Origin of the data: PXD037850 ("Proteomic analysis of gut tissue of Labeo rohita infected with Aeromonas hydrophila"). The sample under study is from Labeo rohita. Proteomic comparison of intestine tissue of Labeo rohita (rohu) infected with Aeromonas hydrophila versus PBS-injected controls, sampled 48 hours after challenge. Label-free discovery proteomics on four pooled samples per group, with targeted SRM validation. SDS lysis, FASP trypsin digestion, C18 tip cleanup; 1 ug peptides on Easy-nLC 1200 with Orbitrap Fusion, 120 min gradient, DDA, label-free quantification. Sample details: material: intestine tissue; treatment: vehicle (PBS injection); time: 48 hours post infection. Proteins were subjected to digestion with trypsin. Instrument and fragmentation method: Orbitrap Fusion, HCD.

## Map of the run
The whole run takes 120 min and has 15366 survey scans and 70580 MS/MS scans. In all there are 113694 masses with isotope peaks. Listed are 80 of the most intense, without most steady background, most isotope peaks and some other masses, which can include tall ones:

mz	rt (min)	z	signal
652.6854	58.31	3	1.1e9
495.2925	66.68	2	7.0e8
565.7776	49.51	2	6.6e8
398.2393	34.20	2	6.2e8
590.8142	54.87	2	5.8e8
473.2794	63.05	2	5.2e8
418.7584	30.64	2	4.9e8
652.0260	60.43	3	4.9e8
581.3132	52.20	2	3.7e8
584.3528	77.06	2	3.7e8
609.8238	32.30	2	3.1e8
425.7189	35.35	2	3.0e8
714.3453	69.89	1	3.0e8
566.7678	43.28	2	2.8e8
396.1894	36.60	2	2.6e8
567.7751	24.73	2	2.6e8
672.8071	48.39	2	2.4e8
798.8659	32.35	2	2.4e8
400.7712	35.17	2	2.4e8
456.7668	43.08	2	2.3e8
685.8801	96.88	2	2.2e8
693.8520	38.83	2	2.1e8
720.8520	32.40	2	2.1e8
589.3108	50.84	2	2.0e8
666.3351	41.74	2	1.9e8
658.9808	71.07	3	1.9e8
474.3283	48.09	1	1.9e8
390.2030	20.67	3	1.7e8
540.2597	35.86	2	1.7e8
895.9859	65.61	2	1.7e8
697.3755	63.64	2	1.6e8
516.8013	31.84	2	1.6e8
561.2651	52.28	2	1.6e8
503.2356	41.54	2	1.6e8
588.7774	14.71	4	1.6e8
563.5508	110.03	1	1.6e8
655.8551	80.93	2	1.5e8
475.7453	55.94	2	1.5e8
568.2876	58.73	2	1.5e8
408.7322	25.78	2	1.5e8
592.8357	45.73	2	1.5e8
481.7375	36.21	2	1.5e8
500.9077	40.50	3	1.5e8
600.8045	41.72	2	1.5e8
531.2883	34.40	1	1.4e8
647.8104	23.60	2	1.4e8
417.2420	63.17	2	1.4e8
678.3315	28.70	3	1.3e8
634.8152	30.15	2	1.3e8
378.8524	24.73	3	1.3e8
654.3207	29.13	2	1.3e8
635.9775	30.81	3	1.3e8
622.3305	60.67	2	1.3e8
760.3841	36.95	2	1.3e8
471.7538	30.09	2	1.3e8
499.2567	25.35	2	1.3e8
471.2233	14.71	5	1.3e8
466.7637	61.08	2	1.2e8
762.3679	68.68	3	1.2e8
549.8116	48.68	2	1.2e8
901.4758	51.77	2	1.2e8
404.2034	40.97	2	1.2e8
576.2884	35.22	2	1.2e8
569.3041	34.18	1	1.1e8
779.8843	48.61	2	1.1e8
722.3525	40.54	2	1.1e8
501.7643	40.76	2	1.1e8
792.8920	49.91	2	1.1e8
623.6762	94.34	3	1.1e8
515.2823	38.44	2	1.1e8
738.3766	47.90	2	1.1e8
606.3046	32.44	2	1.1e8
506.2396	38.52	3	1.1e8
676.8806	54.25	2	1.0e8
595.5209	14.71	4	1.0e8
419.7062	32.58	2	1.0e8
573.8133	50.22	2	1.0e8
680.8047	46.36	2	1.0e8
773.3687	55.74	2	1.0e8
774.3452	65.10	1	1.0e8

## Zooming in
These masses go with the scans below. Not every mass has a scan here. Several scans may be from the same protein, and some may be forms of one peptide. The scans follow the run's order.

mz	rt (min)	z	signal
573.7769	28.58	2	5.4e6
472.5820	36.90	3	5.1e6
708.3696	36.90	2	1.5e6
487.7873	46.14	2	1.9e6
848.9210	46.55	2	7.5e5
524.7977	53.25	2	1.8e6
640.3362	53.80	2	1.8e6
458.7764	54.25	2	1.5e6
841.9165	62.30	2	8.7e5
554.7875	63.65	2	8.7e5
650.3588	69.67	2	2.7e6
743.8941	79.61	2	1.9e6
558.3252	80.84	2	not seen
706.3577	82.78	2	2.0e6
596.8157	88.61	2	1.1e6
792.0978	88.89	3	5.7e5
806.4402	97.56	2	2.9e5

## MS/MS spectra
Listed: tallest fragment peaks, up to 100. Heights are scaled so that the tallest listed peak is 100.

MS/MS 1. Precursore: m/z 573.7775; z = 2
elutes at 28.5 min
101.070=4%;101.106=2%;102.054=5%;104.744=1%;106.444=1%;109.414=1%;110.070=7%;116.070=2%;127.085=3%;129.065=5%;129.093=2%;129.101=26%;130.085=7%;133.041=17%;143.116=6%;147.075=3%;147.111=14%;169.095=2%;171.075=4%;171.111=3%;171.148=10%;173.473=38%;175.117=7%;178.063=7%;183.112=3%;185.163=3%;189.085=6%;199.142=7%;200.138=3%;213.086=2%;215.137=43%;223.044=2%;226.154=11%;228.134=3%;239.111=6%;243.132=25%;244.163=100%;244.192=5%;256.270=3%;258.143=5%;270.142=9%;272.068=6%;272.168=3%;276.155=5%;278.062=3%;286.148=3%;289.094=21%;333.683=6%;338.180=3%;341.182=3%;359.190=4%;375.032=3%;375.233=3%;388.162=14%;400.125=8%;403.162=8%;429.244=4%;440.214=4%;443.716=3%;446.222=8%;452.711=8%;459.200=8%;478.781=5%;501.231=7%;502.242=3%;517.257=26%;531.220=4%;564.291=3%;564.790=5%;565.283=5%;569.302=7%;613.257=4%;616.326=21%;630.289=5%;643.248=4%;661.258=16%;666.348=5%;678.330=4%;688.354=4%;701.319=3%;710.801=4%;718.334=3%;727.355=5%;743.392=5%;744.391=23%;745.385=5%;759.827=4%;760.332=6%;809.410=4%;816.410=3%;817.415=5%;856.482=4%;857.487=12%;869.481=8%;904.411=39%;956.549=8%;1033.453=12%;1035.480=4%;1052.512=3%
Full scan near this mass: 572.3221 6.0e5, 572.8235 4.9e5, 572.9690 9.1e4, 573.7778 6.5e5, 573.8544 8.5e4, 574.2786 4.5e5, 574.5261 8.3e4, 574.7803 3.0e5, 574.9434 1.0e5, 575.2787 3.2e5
Putative peptide: LEC[Carbamidomethyl]QVASDPK - very strong
Source protein: Myosin light chain kinase, smooth muscle (ROHU_036044, A0A498NP17)
Marked peaks:
m/z 101.07: imm(Q)
m/z 101.11: imm(K)
m/z 102.05: imm(E)
m/z 129.10: y1-H2O
m/z 130.09: y1-NH3
m/z 133.04: imm(C(cam))
m/z 143.12: internal VA-CO
m/z 147.11: y1
m/z 171.11: internal VA
m/z 200.14: internal QV-CO
m/z 213.09: internal DP
m/z 215.14: a2
m/z 226.15: y2-H2O
m/z 228.13: internal QV
m/z 243.13: b2
m/z 244.16: y2
m/z 258.14: internal VAS
m/z 289.09: internal C[Carbamidomethyl]Q
m/z 341.18: y3-H2O
m/z 359.19: y3
m/z 388.16: internal C[Carbamidomethyl]QV
m/z 403.16: b3
m/z 446.22: y4
m/z 452.71: y8++
m/z 459.20: internal C[Carbamidomethyl]QVA
m/z 517.26: y5
m/z 531.22: b4
m/z 613.26: b5-NH3
m/z 616.33: y6
m/z 630.29: b5
m/z 701.32: b6
m/z 727.36: y7-NH3
m/z 744.39: y7
m/z 904.41: y8
m/z 1033.45: y9

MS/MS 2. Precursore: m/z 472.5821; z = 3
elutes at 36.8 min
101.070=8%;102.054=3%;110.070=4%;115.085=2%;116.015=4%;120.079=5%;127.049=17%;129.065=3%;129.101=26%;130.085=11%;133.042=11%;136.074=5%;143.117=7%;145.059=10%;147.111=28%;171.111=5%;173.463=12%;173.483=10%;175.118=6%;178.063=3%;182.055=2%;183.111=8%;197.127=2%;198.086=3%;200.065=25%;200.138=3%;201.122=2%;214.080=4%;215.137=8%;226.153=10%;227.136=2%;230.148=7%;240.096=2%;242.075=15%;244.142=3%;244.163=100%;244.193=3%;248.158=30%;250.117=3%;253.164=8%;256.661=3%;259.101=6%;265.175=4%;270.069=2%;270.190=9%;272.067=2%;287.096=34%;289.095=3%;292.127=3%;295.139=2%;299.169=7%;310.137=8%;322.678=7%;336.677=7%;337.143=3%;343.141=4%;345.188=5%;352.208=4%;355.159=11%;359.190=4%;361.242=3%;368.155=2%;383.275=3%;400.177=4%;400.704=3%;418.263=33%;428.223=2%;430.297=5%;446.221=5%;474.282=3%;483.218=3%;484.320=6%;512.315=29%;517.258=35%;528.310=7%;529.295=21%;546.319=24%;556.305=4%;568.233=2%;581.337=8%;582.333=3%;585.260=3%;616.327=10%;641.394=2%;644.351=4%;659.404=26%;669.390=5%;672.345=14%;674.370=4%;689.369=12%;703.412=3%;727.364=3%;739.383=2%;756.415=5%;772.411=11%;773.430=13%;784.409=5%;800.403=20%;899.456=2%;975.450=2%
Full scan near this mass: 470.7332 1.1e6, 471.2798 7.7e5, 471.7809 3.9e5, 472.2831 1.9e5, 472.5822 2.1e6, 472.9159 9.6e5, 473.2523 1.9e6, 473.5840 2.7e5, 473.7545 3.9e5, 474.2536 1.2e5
Compared with scan 1, the neutral mass is about 269.18 Da heavier. The peaks in common include scan 1's y1, y2, y3, y4, y5 and y6. Shifted by that mass: scan 1's b2 to 512.32 (b4 here), b3 to 672.35 (b5 here), b4 to 800.40 (b6 here).
Putative peptide: LRLEC[Carbamidomethyl]QVASDPK - very strong
Source protein: Myosin light chain kinase, smooth muscle (ROHU_036044, A0A498NP17)
Marked peaks:
m/z 101.07: imm(Q)
m/z 102.05: imm(E)
m/z 129.10: y1-H2O
m/z 130.09: y1-NH3
m/z 133.04: imm(C(cam))
m/z 147.11: y1
m/z 226.15: y2-H2O
m/z 227.14: y2-NH3
m/z 244.16: y2
m/z 253.16: b2-NH3
m/z 256.66: b4++
m/z 270.19: b2
m/z 299.17: internal QVA
m/z 336.68: b5++
m/z 359.19: y3
m/z 383.28: b3
m/z 400.70: b6++
m/z 446.22: y4
m/z 484.32: a4
m/z 512.32: b4
m/z 517.26: y5
m/z 616.33: y6
m/z 644.35: a5
m/z 672.35: b5
m/z 727.36: y7-NH3
m/z 772.41: a6
m/z 800.40: b6

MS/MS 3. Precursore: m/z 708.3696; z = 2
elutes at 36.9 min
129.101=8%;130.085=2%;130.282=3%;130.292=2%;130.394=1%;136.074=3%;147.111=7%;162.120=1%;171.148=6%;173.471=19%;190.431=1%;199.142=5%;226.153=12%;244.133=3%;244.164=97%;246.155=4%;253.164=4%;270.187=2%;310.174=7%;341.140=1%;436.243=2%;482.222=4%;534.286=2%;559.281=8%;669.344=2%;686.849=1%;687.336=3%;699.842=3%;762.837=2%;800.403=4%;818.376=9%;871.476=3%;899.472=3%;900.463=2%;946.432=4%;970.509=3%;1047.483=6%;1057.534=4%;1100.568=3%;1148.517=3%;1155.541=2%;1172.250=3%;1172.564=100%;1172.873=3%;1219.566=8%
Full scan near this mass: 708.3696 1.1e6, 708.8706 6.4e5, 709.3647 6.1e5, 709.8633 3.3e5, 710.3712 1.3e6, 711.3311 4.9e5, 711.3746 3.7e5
Same neutral mass as scan 2, in a different charge state and at about the same time. Shared peaks include that scan's b2, b6, y1 and y2.
Putative peptide: LRLEC[Carbamidomethyl]QVASDPK - very strong
Source protein: Myosin light chain kinase, smooth muscle (ROHU_036044, A0A498NP17)
Marked peaks:
m/z 129.10: y1-H2O
m/z 130.09: y1-NH3
m/z 147.11: y1
m/z 226.15: y2-H2O
m/z 244.16: y2
m/z 253.16: b2-NH3
m/z 270.19: b2
m/z 699.84: parent-NH3++
m/z 800.40: b6
m/z 871.48: a7
m/z 899.47: b7
m/z 970.51: b8
m/z 1057.53: b9
m/z 1155.54: b10-NH3
m/z 1172.56: b10

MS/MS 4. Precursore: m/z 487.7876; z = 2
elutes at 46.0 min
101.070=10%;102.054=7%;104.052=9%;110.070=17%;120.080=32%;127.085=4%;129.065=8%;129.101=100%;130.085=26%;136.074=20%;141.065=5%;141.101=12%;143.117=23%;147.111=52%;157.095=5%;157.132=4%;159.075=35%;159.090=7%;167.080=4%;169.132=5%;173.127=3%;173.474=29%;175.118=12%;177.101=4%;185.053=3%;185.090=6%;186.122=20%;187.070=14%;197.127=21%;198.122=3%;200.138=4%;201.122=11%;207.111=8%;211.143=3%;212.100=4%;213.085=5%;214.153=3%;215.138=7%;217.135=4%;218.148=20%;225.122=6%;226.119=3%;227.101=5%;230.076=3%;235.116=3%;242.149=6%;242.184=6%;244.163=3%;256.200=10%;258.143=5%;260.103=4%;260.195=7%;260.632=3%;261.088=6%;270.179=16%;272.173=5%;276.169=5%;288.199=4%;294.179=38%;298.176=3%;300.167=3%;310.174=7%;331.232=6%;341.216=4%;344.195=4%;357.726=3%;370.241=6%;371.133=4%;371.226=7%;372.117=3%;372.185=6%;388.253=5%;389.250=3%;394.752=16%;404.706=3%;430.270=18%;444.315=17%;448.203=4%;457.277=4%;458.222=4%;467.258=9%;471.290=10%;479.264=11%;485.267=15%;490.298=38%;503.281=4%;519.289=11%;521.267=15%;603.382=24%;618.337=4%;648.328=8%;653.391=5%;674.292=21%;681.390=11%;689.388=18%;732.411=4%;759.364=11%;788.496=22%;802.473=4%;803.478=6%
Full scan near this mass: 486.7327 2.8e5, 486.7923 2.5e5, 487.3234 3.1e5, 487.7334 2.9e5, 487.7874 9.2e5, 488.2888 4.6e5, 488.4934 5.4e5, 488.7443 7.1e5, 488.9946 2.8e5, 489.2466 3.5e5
Putative peptide: DAGKLPVFK - very strong
Source protein: Myosin light chain kinase, smooth muscle (ROHU_036044, A0A498NP17)
Marked peaks:
m/z 120.08: imm(F)
m/z 129.10: y1-H2O
m/z 130.09: y1-NH3
m/z 147.11: y1
m/z 159.08: a2
m/z 187.07: b2
m/z 276.17: y2-H2O
m/z 294.18: y2
m/z 344.20: internal PVF
m/z 357.73: y6-NH3++
m/z 370.24: internal AGKL
m/z 372.19: b4
m/z 394.75: y7++
m/z 430.27: y8++
m/z 457.28: a5
m/z 467.26: b5-H2O
m/z 485.27: b5
m/z 490.30: y4
m/z 603.38: y5
m/z 653.39: a7
m/z 681.39: b7
m/z 788.50: y7
Likely co-fragmented peptide: ATKDEEKMEIQEMQLK/4 at m/z 488.49, with y2 260.20, y3 388.25, y4 519.29, y5 648.33, b6 674.29

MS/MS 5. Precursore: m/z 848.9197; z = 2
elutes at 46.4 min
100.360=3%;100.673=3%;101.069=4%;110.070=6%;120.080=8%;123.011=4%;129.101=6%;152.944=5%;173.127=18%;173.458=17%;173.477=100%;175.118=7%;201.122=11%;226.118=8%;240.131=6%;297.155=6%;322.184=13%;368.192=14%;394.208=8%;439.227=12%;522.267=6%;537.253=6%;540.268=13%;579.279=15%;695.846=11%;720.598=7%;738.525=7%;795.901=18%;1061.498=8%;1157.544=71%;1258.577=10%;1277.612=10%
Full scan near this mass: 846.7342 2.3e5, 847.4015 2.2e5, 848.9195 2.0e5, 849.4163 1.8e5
Putative peptide: [Carbamidomethyl]-APAAATPPPSSAPSDFR - weak
Source protein: Myosin light chain kinase, smooth muscle (ROHU_036044, A0A498NP17), if the peptide is right
Marked peaks:
m/z 101.07: a1
m/z 120.08: imm(F)
m/z 175.12: y1
m/z 226.12: b2
m/z 240.13: internal PAA
m/z 297.16: b3
m/z 322.18: y2
m/z 368.19: b4
m/z 439.23: b5
m/z 522.27: b6-H2O
m/z 540.27: b6
m/z 579.28: y11++
m/z 1157.54: y11
m/z 1258.58: y12

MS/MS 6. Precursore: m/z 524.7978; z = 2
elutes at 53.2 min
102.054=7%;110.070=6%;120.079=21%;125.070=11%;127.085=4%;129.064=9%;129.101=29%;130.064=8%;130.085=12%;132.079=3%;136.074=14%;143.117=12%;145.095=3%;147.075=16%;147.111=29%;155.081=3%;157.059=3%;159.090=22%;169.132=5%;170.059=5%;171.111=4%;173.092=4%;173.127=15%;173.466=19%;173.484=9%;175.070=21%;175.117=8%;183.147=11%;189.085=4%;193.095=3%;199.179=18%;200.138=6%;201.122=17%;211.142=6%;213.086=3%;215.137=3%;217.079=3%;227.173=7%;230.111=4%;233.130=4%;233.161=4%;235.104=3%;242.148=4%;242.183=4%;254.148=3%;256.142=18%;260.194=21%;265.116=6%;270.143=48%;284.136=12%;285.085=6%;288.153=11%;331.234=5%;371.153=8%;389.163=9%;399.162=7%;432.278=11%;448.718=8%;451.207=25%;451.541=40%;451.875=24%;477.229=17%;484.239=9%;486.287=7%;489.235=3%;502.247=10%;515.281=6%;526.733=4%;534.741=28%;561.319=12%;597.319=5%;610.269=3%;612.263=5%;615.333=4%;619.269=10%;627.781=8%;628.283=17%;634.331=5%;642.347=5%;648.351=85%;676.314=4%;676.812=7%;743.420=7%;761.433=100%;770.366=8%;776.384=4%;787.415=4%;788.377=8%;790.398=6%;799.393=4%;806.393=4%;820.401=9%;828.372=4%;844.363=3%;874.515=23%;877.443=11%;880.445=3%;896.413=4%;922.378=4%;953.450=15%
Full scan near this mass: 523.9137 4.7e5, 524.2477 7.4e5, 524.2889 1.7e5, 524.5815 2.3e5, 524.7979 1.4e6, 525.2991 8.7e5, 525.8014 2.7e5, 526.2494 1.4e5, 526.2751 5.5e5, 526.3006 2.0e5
Putative peptide: SSILSETALK - very strong
Source protein: Bifunctional epoxide hydrolase 2 (ROHU_015251, A0A498NP55)
Marked peaks:
m/z 102.05: imm(E)
m/z 129.10: y1-H2O
m/z 130.09: y1-NH3
m/z 147.08: a2
m/z 147.11: y1
m/z 157.06: b2-H2O
m/z 175.07: b2
m/z 242.18: y2-H2O
m/z 260.19: y2
m/z 270.14: b3-H2O
m/z 288.15: b3
m/z 331.23: y3
m/z 389.16: internal SETA
m/z 432.28: y4
m/z 561.32: y5
m/z 648.35: y6
m/z 743.42: y7-H2O
m/z 761.43: y7
m/z 874.52: y8

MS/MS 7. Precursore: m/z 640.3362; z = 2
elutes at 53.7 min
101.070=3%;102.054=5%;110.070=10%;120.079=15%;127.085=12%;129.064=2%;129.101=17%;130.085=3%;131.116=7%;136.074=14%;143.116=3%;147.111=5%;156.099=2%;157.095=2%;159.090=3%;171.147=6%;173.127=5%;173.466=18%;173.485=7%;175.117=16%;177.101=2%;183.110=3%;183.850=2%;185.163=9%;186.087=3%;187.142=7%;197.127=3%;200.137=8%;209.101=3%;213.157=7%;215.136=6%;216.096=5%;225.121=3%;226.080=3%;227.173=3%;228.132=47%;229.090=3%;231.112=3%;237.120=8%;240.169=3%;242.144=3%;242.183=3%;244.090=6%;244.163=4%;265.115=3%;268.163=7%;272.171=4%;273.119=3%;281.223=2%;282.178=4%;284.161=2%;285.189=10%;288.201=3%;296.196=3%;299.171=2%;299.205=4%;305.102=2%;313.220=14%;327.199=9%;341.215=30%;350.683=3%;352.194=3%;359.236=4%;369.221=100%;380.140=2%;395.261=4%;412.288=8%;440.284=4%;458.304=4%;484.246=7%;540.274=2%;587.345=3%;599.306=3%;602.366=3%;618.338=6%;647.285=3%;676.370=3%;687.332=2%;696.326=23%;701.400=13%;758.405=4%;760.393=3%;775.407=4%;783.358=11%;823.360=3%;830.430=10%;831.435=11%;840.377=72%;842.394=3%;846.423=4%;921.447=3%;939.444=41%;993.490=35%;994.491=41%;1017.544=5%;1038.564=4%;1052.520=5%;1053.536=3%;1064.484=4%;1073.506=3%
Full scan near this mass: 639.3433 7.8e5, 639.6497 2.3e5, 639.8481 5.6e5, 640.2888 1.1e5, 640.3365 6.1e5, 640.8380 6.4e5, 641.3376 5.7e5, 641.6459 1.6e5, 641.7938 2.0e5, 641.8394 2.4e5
Putative peptide: GGLLVGSPDDPPR - very strong
Source protein: Bifunctional epoxide hydrolase 2 (ROHU_015251, A0A498NP55)
Marked peaks:
m/z 129.10: internal VG-CO
m/z 157.10: internal VG
m/z 175.12: y1
m/z 185.16: internal LV-CO
m/z 200.14: a3
m/z 213.16: internal LV
m/z 227.17: internal LL
m/z 228.13: b3
m/z 272.17: y2
m/z 313.22: a4
m/z 341.22: b4
m/z 352.19: y3-NH3
m/z 369.22: y3
m/z 412.29: a5
m/z 440.28: b5
m/z 484.25: y4
m/z 696.33: y6
m/z 783.36: y7
m/z 823.36: y8-NH3
m/z 840.38: y8
m/z 939.44: y9
m/z 1052.52: y10

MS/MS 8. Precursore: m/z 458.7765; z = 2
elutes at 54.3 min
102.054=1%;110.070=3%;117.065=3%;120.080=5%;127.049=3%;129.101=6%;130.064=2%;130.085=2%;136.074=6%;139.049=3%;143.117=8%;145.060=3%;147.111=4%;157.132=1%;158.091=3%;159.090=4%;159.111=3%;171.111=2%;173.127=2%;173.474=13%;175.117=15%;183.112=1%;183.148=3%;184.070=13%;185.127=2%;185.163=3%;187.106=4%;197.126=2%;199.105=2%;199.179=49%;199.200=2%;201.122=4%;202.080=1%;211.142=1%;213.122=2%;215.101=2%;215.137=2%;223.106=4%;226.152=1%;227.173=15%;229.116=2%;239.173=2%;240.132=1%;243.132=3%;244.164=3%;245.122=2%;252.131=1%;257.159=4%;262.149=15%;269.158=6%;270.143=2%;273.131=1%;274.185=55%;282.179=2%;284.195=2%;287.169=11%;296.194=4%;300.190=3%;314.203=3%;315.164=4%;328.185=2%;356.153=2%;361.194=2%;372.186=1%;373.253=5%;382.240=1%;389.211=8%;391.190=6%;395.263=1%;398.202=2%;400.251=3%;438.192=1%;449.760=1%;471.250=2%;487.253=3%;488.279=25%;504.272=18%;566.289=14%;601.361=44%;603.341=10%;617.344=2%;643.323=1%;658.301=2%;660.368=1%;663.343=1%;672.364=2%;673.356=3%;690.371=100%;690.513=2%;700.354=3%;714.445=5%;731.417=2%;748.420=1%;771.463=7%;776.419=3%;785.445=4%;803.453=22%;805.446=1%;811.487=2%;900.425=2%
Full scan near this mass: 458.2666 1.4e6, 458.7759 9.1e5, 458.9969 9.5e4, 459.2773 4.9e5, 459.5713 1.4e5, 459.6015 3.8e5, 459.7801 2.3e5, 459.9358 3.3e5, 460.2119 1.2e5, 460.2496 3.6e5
Putative peptide: ILSVLESR - very strong
Source protein: Bifunctional epoxide hydrolase 2 (ROHU_015251, A0A498NP55)
Marked peaks:
m/z 102.05: imm(E)
m/z 158.09: y1-NH3
m/z 159.11: internal SV-CO
m/z 173.13: internal LS-CO
m/z 175.12: y1
m/z 183.11: internal LS-H2O
m/z 187.11: internal SV
m/z 199.18: a2
m/z 201.12: internal LS
m/z 215.14: internal LE-CO
m/z 227.17: b2
m/z 243.13: internal LE
m/z 245.12: y2-NH3
m/z 262.15: y2
m/z 282.18: internal LSV-H2O
m/z 296.19: b3-H2O
m/z 300.19: internal LSV
m/z 314.20: b3
m/z 391.19: y3
m/z 395.26: b4-H2O
m/z 504.27: y4
m/z 603.34: y5
m/z 672.36: y6-H2O
m/z 690.37: y6
m/z 785.45: y7-H2O
m/z 803.45: y7
Likely co-fragmented peptide: KPDGPAPIIDVVR/3 at m/z 459.60, with b2 226.15, y2 274.19, y3 373.25, b4 398.20, y4 488.28, b6 566.29, y5 601.36, b7 663.34, y6 714.45, b8 776.42

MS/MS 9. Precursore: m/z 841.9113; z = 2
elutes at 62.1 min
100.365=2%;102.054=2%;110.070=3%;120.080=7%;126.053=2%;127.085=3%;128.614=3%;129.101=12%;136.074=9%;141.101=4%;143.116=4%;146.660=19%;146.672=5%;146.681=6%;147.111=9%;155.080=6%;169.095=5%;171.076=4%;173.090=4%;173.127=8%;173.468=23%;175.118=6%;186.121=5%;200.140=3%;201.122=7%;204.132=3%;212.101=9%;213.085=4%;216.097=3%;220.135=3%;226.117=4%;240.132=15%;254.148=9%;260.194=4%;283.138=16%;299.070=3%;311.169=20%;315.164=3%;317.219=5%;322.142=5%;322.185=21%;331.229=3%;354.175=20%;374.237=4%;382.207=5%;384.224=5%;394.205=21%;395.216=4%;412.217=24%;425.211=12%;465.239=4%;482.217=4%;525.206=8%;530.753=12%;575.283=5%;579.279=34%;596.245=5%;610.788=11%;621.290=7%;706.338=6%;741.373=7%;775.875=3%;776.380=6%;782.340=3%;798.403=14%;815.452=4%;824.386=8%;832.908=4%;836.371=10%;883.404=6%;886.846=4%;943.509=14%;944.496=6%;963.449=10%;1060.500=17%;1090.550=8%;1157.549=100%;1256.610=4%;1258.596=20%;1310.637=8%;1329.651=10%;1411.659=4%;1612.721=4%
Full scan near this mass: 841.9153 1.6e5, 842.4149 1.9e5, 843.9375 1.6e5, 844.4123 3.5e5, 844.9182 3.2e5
Putative peptide: [Carbamyl]-APAAATPPPSSAPSDFR - strong
Source protein: Myosin light chain kinase, smooth muscle (ROHU_036044, A0A498NP17)
Marked peaks:
m/z 120.08: imm(F)
m/z 141.10: internal PA-CO
m/z 155.08: internal AT-H2O
m/z 169.10: internal PA
m/z 173.09: internal AT
m/z 175.12: y1
m/z 212.10: b2
m/z 240.13: internal PAA
m/z 283.14: b3
m/z 311.17: internal PAAA
m/z 315.16: internal AAAT
m/z 322.19: y2
m/z 354.18: b4
m/z 412.22: internal PAAAT
m/z 425.21: b5
m/z 530.75: y10++
m/z 579.28: y11++
m/z 621.29: y5
m/z 775.88: y16-H2O++
m/z 776.38: y16-H2O++ M+1
m/z 832.91: parent-H2O++
m/z 963.45: y9
m/z 1060.50: y10
m/z 1157.55: y11
m/z 1258.60: y12

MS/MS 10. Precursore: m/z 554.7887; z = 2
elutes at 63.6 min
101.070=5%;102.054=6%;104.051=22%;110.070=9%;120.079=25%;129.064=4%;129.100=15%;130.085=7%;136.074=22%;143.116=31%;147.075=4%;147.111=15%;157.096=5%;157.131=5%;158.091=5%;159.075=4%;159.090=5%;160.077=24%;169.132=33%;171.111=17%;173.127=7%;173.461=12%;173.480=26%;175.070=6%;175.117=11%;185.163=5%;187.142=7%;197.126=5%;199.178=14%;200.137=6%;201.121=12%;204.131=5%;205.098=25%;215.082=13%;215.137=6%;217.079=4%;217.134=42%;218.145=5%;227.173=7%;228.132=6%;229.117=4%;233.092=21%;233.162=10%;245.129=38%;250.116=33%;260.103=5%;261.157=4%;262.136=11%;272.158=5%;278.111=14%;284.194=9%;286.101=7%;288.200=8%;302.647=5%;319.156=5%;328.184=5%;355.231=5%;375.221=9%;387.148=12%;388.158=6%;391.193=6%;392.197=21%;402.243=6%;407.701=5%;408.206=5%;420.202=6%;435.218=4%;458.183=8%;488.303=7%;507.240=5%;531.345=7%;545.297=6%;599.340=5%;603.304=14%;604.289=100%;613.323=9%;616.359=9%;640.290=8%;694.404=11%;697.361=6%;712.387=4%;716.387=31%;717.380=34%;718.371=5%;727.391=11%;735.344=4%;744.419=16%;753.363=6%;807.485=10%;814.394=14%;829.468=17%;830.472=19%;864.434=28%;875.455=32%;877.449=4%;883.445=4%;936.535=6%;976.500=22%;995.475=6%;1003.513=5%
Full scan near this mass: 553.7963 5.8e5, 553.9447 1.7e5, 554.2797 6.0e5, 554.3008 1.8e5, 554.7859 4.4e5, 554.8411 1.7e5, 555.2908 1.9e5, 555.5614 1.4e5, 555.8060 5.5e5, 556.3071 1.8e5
Putative peptide: LMFIPSSDAK - very strong
Source protein: Bifunctional epoxide hydrolase 2 (ROHU_015251, A0A498NP55)
Marked peaks:
m/z 104.05: imm(M)
m/z 120.08: imm(F)
m/z 129.10: y1-H2O
m/z 130.09: y1-NH3
m/z 147.11: y1
m/z 200.14: y2-H2O
m/z 201.12: y2-NH3
m/z 217.13: a2
m/z 218.15: y2
m/z 245.13: b2
m/z 302.65: y6++
m/z 387.15: internal PSSD
m/z 392.20: b3
m/z 420.20: y4
m/z 458.18: internal PSSDA
m/z 507.24: y5
m/z 604.29: y6
m/z 717.38: y7
m/z 864.43: y8
m/z 995.48: y9
Likely co-fragmented peptide: MTMQQLLDK/2 at m/z 554.28, with b2 233.09, y2 262.14, y3 375.22, y4 488.30, y5 616.36, y6 744.42, y7 875.46, y8 976.50

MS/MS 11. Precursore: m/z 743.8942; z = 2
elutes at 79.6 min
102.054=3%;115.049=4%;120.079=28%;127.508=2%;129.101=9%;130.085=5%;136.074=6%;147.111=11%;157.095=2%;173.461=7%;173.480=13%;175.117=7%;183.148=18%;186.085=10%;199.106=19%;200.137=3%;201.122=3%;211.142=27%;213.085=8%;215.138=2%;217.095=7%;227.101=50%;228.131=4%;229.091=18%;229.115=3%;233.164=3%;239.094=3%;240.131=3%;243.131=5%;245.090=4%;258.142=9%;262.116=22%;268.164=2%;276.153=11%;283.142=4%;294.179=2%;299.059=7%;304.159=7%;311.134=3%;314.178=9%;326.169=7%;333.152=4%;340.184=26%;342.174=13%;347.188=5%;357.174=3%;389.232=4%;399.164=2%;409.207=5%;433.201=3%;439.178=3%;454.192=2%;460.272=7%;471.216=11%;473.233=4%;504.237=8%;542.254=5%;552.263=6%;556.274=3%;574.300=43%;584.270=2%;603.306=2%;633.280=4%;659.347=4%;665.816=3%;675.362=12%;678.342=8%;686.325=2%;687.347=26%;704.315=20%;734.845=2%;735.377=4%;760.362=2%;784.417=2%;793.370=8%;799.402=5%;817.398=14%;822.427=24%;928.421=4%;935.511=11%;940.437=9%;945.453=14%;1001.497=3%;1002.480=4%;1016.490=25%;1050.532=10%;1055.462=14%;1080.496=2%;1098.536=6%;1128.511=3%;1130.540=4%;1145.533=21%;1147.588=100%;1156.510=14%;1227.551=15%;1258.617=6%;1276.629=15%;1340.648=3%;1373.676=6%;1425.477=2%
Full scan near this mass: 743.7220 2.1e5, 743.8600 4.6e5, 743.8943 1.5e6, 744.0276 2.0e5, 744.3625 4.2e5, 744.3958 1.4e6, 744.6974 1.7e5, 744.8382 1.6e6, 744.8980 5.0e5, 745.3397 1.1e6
Putative peptide: IPEPDIFTNALEK - very strong
Source protein: Bifunctional epoxide hydrolase 2 (ROHU_015251, A0A498NP55)
Marked peaks:
m/z 102.05: imm(E)
m/z 120.08: imm(F)
m/z 129.10: y1-H2O
m/z 130.09: y1-NH3
m/z 147.11: y1
m/z 183.15: a2
m/z 199.11: internal PE-CO
m/z 201.12: internal DI-CO
m/z 211.14: b2
m/z 213.09: internal PD
m/z 215.14: internal LE-CO
m/z 227.10: internal PE
m/z 229.12: internal DI
m/z 243.13: internal LE
m/z 258.14: y2-H2O
m/z 276.15: y2
m/z 326.17: internal PDI
m/z 340.18: b3
m/z 389.23: y3
m/z 439.18: internal PEPD
m/z 460.27: y4
m/z 473.23: internal PDIF
m/z 552.26: b5
m/z 574.30: y10++
m/z 675.36: y6
m/z 678.34: y12-H2O++
m/z 687.35: y12++
m/z 735.38: parent-NH3++
m/z 822.43: y7
m/z 935.51: y8
m/z 1050.53: y9
m/z 1098.54: b10
m/z 1147.59: y10
m/z 1258.62: y11-H2O
m/z 1276.63: y11
m/z 1373.68: y12
Likely co-fragmented peptide: ANLENQIAEAEER/2 at m/z 743.86, with y1 175.12, b2 186.09, y2 304.16, y3 433.20, y4 504.24, b5 542.25, y5 633.28, y6 704.32, y7 817.40, y8 945.45

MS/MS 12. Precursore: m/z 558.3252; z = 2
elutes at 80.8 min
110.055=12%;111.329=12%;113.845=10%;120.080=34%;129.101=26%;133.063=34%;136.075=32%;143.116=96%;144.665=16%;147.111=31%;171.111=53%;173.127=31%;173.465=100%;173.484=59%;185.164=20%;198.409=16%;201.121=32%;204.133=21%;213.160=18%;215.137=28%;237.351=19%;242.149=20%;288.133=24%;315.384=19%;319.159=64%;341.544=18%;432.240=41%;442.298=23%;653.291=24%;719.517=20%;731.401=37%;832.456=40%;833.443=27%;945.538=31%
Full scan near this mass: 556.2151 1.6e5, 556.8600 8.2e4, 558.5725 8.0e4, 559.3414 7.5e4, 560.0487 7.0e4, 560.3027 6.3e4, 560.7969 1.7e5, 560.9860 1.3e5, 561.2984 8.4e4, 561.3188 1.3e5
Putative peptide: AVITWILDGK - very strong
Source protein: Myosin light chain kinase, smooth muscle (ROHU_036044, A0A498NP17)
Marked peaks:
m/z 129.10: y1-H2O
m/z 143.12: a2
m/z 147.11: y1
m/z 171.11: b2
m/z 204.13: y2
m/z 319.16: y3
m/z 432.24: y4
m/z 731.40: y6
m/z 832.46: y7
m/z 945.54: y8

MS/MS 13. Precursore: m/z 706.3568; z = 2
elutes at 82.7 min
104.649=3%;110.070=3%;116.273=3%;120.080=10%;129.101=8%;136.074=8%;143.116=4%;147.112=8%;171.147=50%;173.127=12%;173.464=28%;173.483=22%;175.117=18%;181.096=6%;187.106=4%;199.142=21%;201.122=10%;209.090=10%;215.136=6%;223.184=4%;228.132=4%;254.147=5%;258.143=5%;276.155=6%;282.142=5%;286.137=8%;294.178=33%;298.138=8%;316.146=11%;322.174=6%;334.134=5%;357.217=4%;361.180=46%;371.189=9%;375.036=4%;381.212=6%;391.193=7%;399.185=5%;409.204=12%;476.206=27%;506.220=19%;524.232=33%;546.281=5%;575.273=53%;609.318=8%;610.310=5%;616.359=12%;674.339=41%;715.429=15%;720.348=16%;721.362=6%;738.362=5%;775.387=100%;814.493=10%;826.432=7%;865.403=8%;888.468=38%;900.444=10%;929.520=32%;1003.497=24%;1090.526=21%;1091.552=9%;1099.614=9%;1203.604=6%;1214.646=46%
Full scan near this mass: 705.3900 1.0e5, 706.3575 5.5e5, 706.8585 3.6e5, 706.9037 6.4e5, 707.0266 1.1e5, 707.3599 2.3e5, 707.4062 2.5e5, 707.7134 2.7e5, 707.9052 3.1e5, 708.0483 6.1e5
Putative peptide: [Gln->pyro-Glu]-QPLSDITVVDGER - very strong
Source protein: Myosin light chain kinase, smooth muscle (ROHU_036044, A0A498NP17)
Marked peaks:
m/z 171.15: internal VV-CO
m/z 173.13: internal LS-CO
m/z 175.12: y1
m/z 181.10: a2
m/z 199.14: internal VV
m/z 201.12: internal LS
m/z 209.09: b2
m/z 215.14: internal IT
m/z 294.18: a3
m/z 298.14: internal LSD-H2O
m/z 316.15: internal LSD
m/z 322.17: b3
m/z 361.18: y3
m/z 371.19: internal VVDG
m/z 381.21: a4
m/z 391.19: b4-H2O
m/z 409.20: b4
m/z 476.21: y4
m/z 506.22: b5-H2O
m/z 524.23: b5
m/z 575.27: y5
m/z 674.34: y6
m/z 720.35: b7-H2O
m/z 738.36: b7
m/z 775.39: y7
m/z 888.47: y8
m/z 1003.50: y9
m/z 1090.53: y10
m/z 1203.60: y11

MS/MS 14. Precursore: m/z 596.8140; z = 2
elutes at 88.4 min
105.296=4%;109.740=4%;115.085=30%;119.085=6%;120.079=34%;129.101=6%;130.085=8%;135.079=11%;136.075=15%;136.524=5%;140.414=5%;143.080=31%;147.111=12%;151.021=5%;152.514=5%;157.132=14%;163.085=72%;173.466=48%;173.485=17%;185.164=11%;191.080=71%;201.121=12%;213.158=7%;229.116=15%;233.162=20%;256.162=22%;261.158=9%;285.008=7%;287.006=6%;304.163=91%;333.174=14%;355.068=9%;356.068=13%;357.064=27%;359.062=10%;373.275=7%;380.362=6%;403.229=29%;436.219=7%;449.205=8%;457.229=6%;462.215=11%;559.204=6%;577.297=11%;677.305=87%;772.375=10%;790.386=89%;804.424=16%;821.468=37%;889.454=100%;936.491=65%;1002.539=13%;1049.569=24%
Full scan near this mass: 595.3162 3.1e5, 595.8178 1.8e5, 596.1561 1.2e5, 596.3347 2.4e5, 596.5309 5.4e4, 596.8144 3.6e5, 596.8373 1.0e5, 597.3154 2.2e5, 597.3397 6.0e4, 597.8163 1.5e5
Putative peptide: [Carbamyl]-FIVLSQEGEK - strong
Source protein: Myosin light chain kinase, smooth muscle (ROHU_036044, A0A498NP17)
Marked peaks:
m/z 120.08: imm(F)
m/z 129.10: y1-H2O
m/z 130.09: y1-NH3
m/z 147.11: y1
m/z 163.09: a1
m/z 185.16: internal IV-CO
m/z 191.08: b1
m/z 201.12: internal LS
m/z 213.16: internal IV
m/z 304.16: b2
m/z 333.17: y3
m/z 403.23: b3
m/z 462.22: y4
m/z 677.31: y6
m/z 772.38: y7-H2O
m/z 790.39: y7
m/z 889.45: y8
m/z 1002.54: y9

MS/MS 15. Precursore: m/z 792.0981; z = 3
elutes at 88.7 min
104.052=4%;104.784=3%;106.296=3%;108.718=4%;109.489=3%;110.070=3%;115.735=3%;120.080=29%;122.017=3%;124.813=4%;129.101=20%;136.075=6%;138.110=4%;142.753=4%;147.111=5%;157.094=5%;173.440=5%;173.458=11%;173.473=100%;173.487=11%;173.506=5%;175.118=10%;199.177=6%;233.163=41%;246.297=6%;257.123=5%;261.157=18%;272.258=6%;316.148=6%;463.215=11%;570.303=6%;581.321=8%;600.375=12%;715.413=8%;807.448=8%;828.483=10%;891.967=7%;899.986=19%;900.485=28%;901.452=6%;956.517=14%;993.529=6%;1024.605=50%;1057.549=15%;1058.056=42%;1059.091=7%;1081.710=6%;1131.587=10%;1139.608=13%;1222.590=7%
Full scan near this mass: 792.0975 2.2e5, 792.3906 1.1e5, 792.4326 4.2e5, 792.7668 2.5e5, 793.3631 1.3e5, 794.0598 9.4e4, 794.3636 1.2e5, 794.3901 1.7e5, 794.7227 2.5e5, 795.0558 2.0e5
Putative peptide: LFSDIGQAEFNKPVLDAAAVLR - strong
Source protein: Bifunctional epoxide hydrolase 2 (ROHU_015251, A0A498NP55)
Marked peaks:
m/z 120.08: imm(F)
m/z 175.12: y1
m/z 233.16: a2
m/z 257.12: internal GQA
m/z 261.16: b2
m/z 316.15: internal SDI
m/z 463.22: b4
m/z 600.38: y6
m/z 715.41: y7
m/z 807.45: y15++
m/z 828.48: y8
m/z 899.99: y17++
m/z 900.49: y17++ M+1
m/z 956.52: y18++
m/z 1024.61: y10
m/z 1057.55: y20++

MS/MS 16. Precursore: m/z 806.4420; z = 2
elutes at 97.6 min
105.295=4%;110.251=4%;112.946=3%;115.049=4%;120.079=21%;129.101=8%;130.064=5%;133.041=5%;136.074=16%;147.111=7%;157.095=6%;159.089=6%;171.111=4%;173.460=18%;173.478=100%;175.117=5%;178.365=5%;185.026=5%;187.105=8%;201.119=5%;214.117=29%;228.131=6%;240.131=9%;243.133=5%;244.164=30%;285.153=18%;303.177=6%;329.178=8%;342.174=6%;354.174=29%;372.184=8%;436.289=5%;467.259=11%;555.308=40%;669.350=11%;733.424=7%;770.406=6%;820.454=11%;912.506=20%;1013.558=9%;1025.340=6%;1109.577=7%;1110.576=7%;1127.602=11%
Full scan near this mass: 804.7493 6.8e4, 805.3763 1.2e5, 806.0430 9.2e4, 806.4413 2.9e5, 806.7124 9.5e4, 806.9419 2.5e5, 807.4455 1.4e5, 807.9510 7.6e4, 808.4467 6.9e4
Putative peptide: [Carbamyl]-AVASLNTPLFPVDPK - strong
Source protein: Bifunctional epoxide hydrolase 2 (ROHU_015251, A0A498NP55)
Marked peaks:
m/z 115.05: b1
m/z 120.08: imm(F)
m/z 129.10: y1-H2O
m/z 147.11: y1
m/z 171.11: internal VA
m/z 214.12: b2
m/z 228.13: internal LN
m/z 244.16: y2
m/z 285.15: b3
m/z 329.18: internal LNT
m/z 354.17: b4-H2O
m/z 372.18: b4
m/z 467.26: b5-H2O
m/z 555.31: y5
m/z 669.35: internal PLFPVD
m/z 912.51: y8
m/z 1013.56: y9
m/z 1110.58: y10-NH3
m/z 1127.60: y10

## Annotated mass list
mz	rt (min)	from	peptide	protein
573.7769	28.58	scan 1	LEC[Carbamidomethyl]QVASDPK	Myosin light chain kinase, smooth muscle (A0A498NP17)
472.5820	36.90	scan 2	LRLEC[Carbamidomethyl]QVASDPK	Myosin light chain kinase, smooth muscle (A0A498NP17)
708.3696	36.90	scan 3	LRLEC[Carbamidomethyl]QVASDPK	Myosin light chain kinase, smooth muscle (A0A498NP17)
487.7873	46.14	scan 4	DAGKLPVFK	Myosin light chain kinase, smooth muscle (A0A498NP17)
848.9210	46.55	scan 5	[Carbamidomethyl]-APAAATPPPSSAPSDFR (only a guess)	Myosin light chain kinase, smooth muscle (A0A498NP17), if the peptide is right
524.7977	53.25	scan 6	SSILSETALK	Bifunctional epoxide hydrolase 2 (A0A498NP55)
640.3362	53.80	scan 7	GGLLVGSPDDPPR	Bifunctional epoxide hydrolase 2 (A0A498NP55)
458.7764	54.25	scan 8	ILSVLESR	Bifunctional epoxide hydrolase 2 (A0A498NP55)
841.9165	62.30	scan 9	[Carbamyl]-APAAATPPPSSAPSDFR	Myosin light chain kinase, smooth muscle (A0A498NP17)
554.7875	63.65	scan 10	LMFIPSSDAK	Bifunctional epoxide hydrolase 2 (A0A498NP55)
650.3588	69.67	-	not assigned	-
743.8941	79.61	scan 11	IPEPDIFTNALEK	Bifunctional epoxide hydrolase 2 (A0A498NP55)
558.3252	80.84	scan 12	AVITWILDGK	Myosin light chain kinase, smooth muscle (A0A498NP17)
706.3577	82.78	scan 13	[Gln->pyro-Glu]-QPLSDITVVDGER	Myosin light chain kinase, smooth muscle (A0A498NP17)
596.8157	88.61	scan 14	[Carbamyl]-FIVLSQEGEK	Myosin light chain kinase, smooth muscle (A0A498NP17)
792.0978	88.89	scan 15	LFSDIGQAEFNKPVLDAAAVLR	Bifunctional epoxide hydrolase 2 (A0A498NP55)
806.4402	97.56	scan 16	[Carbamyl]-AVASLNTPLFPVDPK	Bifunctional epoxide hydrolase 2 (A0A498NP55)

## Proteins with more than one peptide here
- Scans 1, 2, 3, 4, 9, 12, 13 and 14: 7 peptides of Myosin light chain kinase, smooth muscle (ROHU_036044, A0A498NP17). These scans cover residues 43-59, 164-207 and 214-223 of its 909 residues. Scan 5 may belong here too.
- Scans 6, 7, 8, 10, 11, 15 and 16: 7 peptides of Bifunctional epoxide hydrolase 2 (ROHU_015251, A0A498NP55). These scans cover residues 90-111, 137-144, 158-170, 350-364, 403-412 and 424-446 of its 555 residues.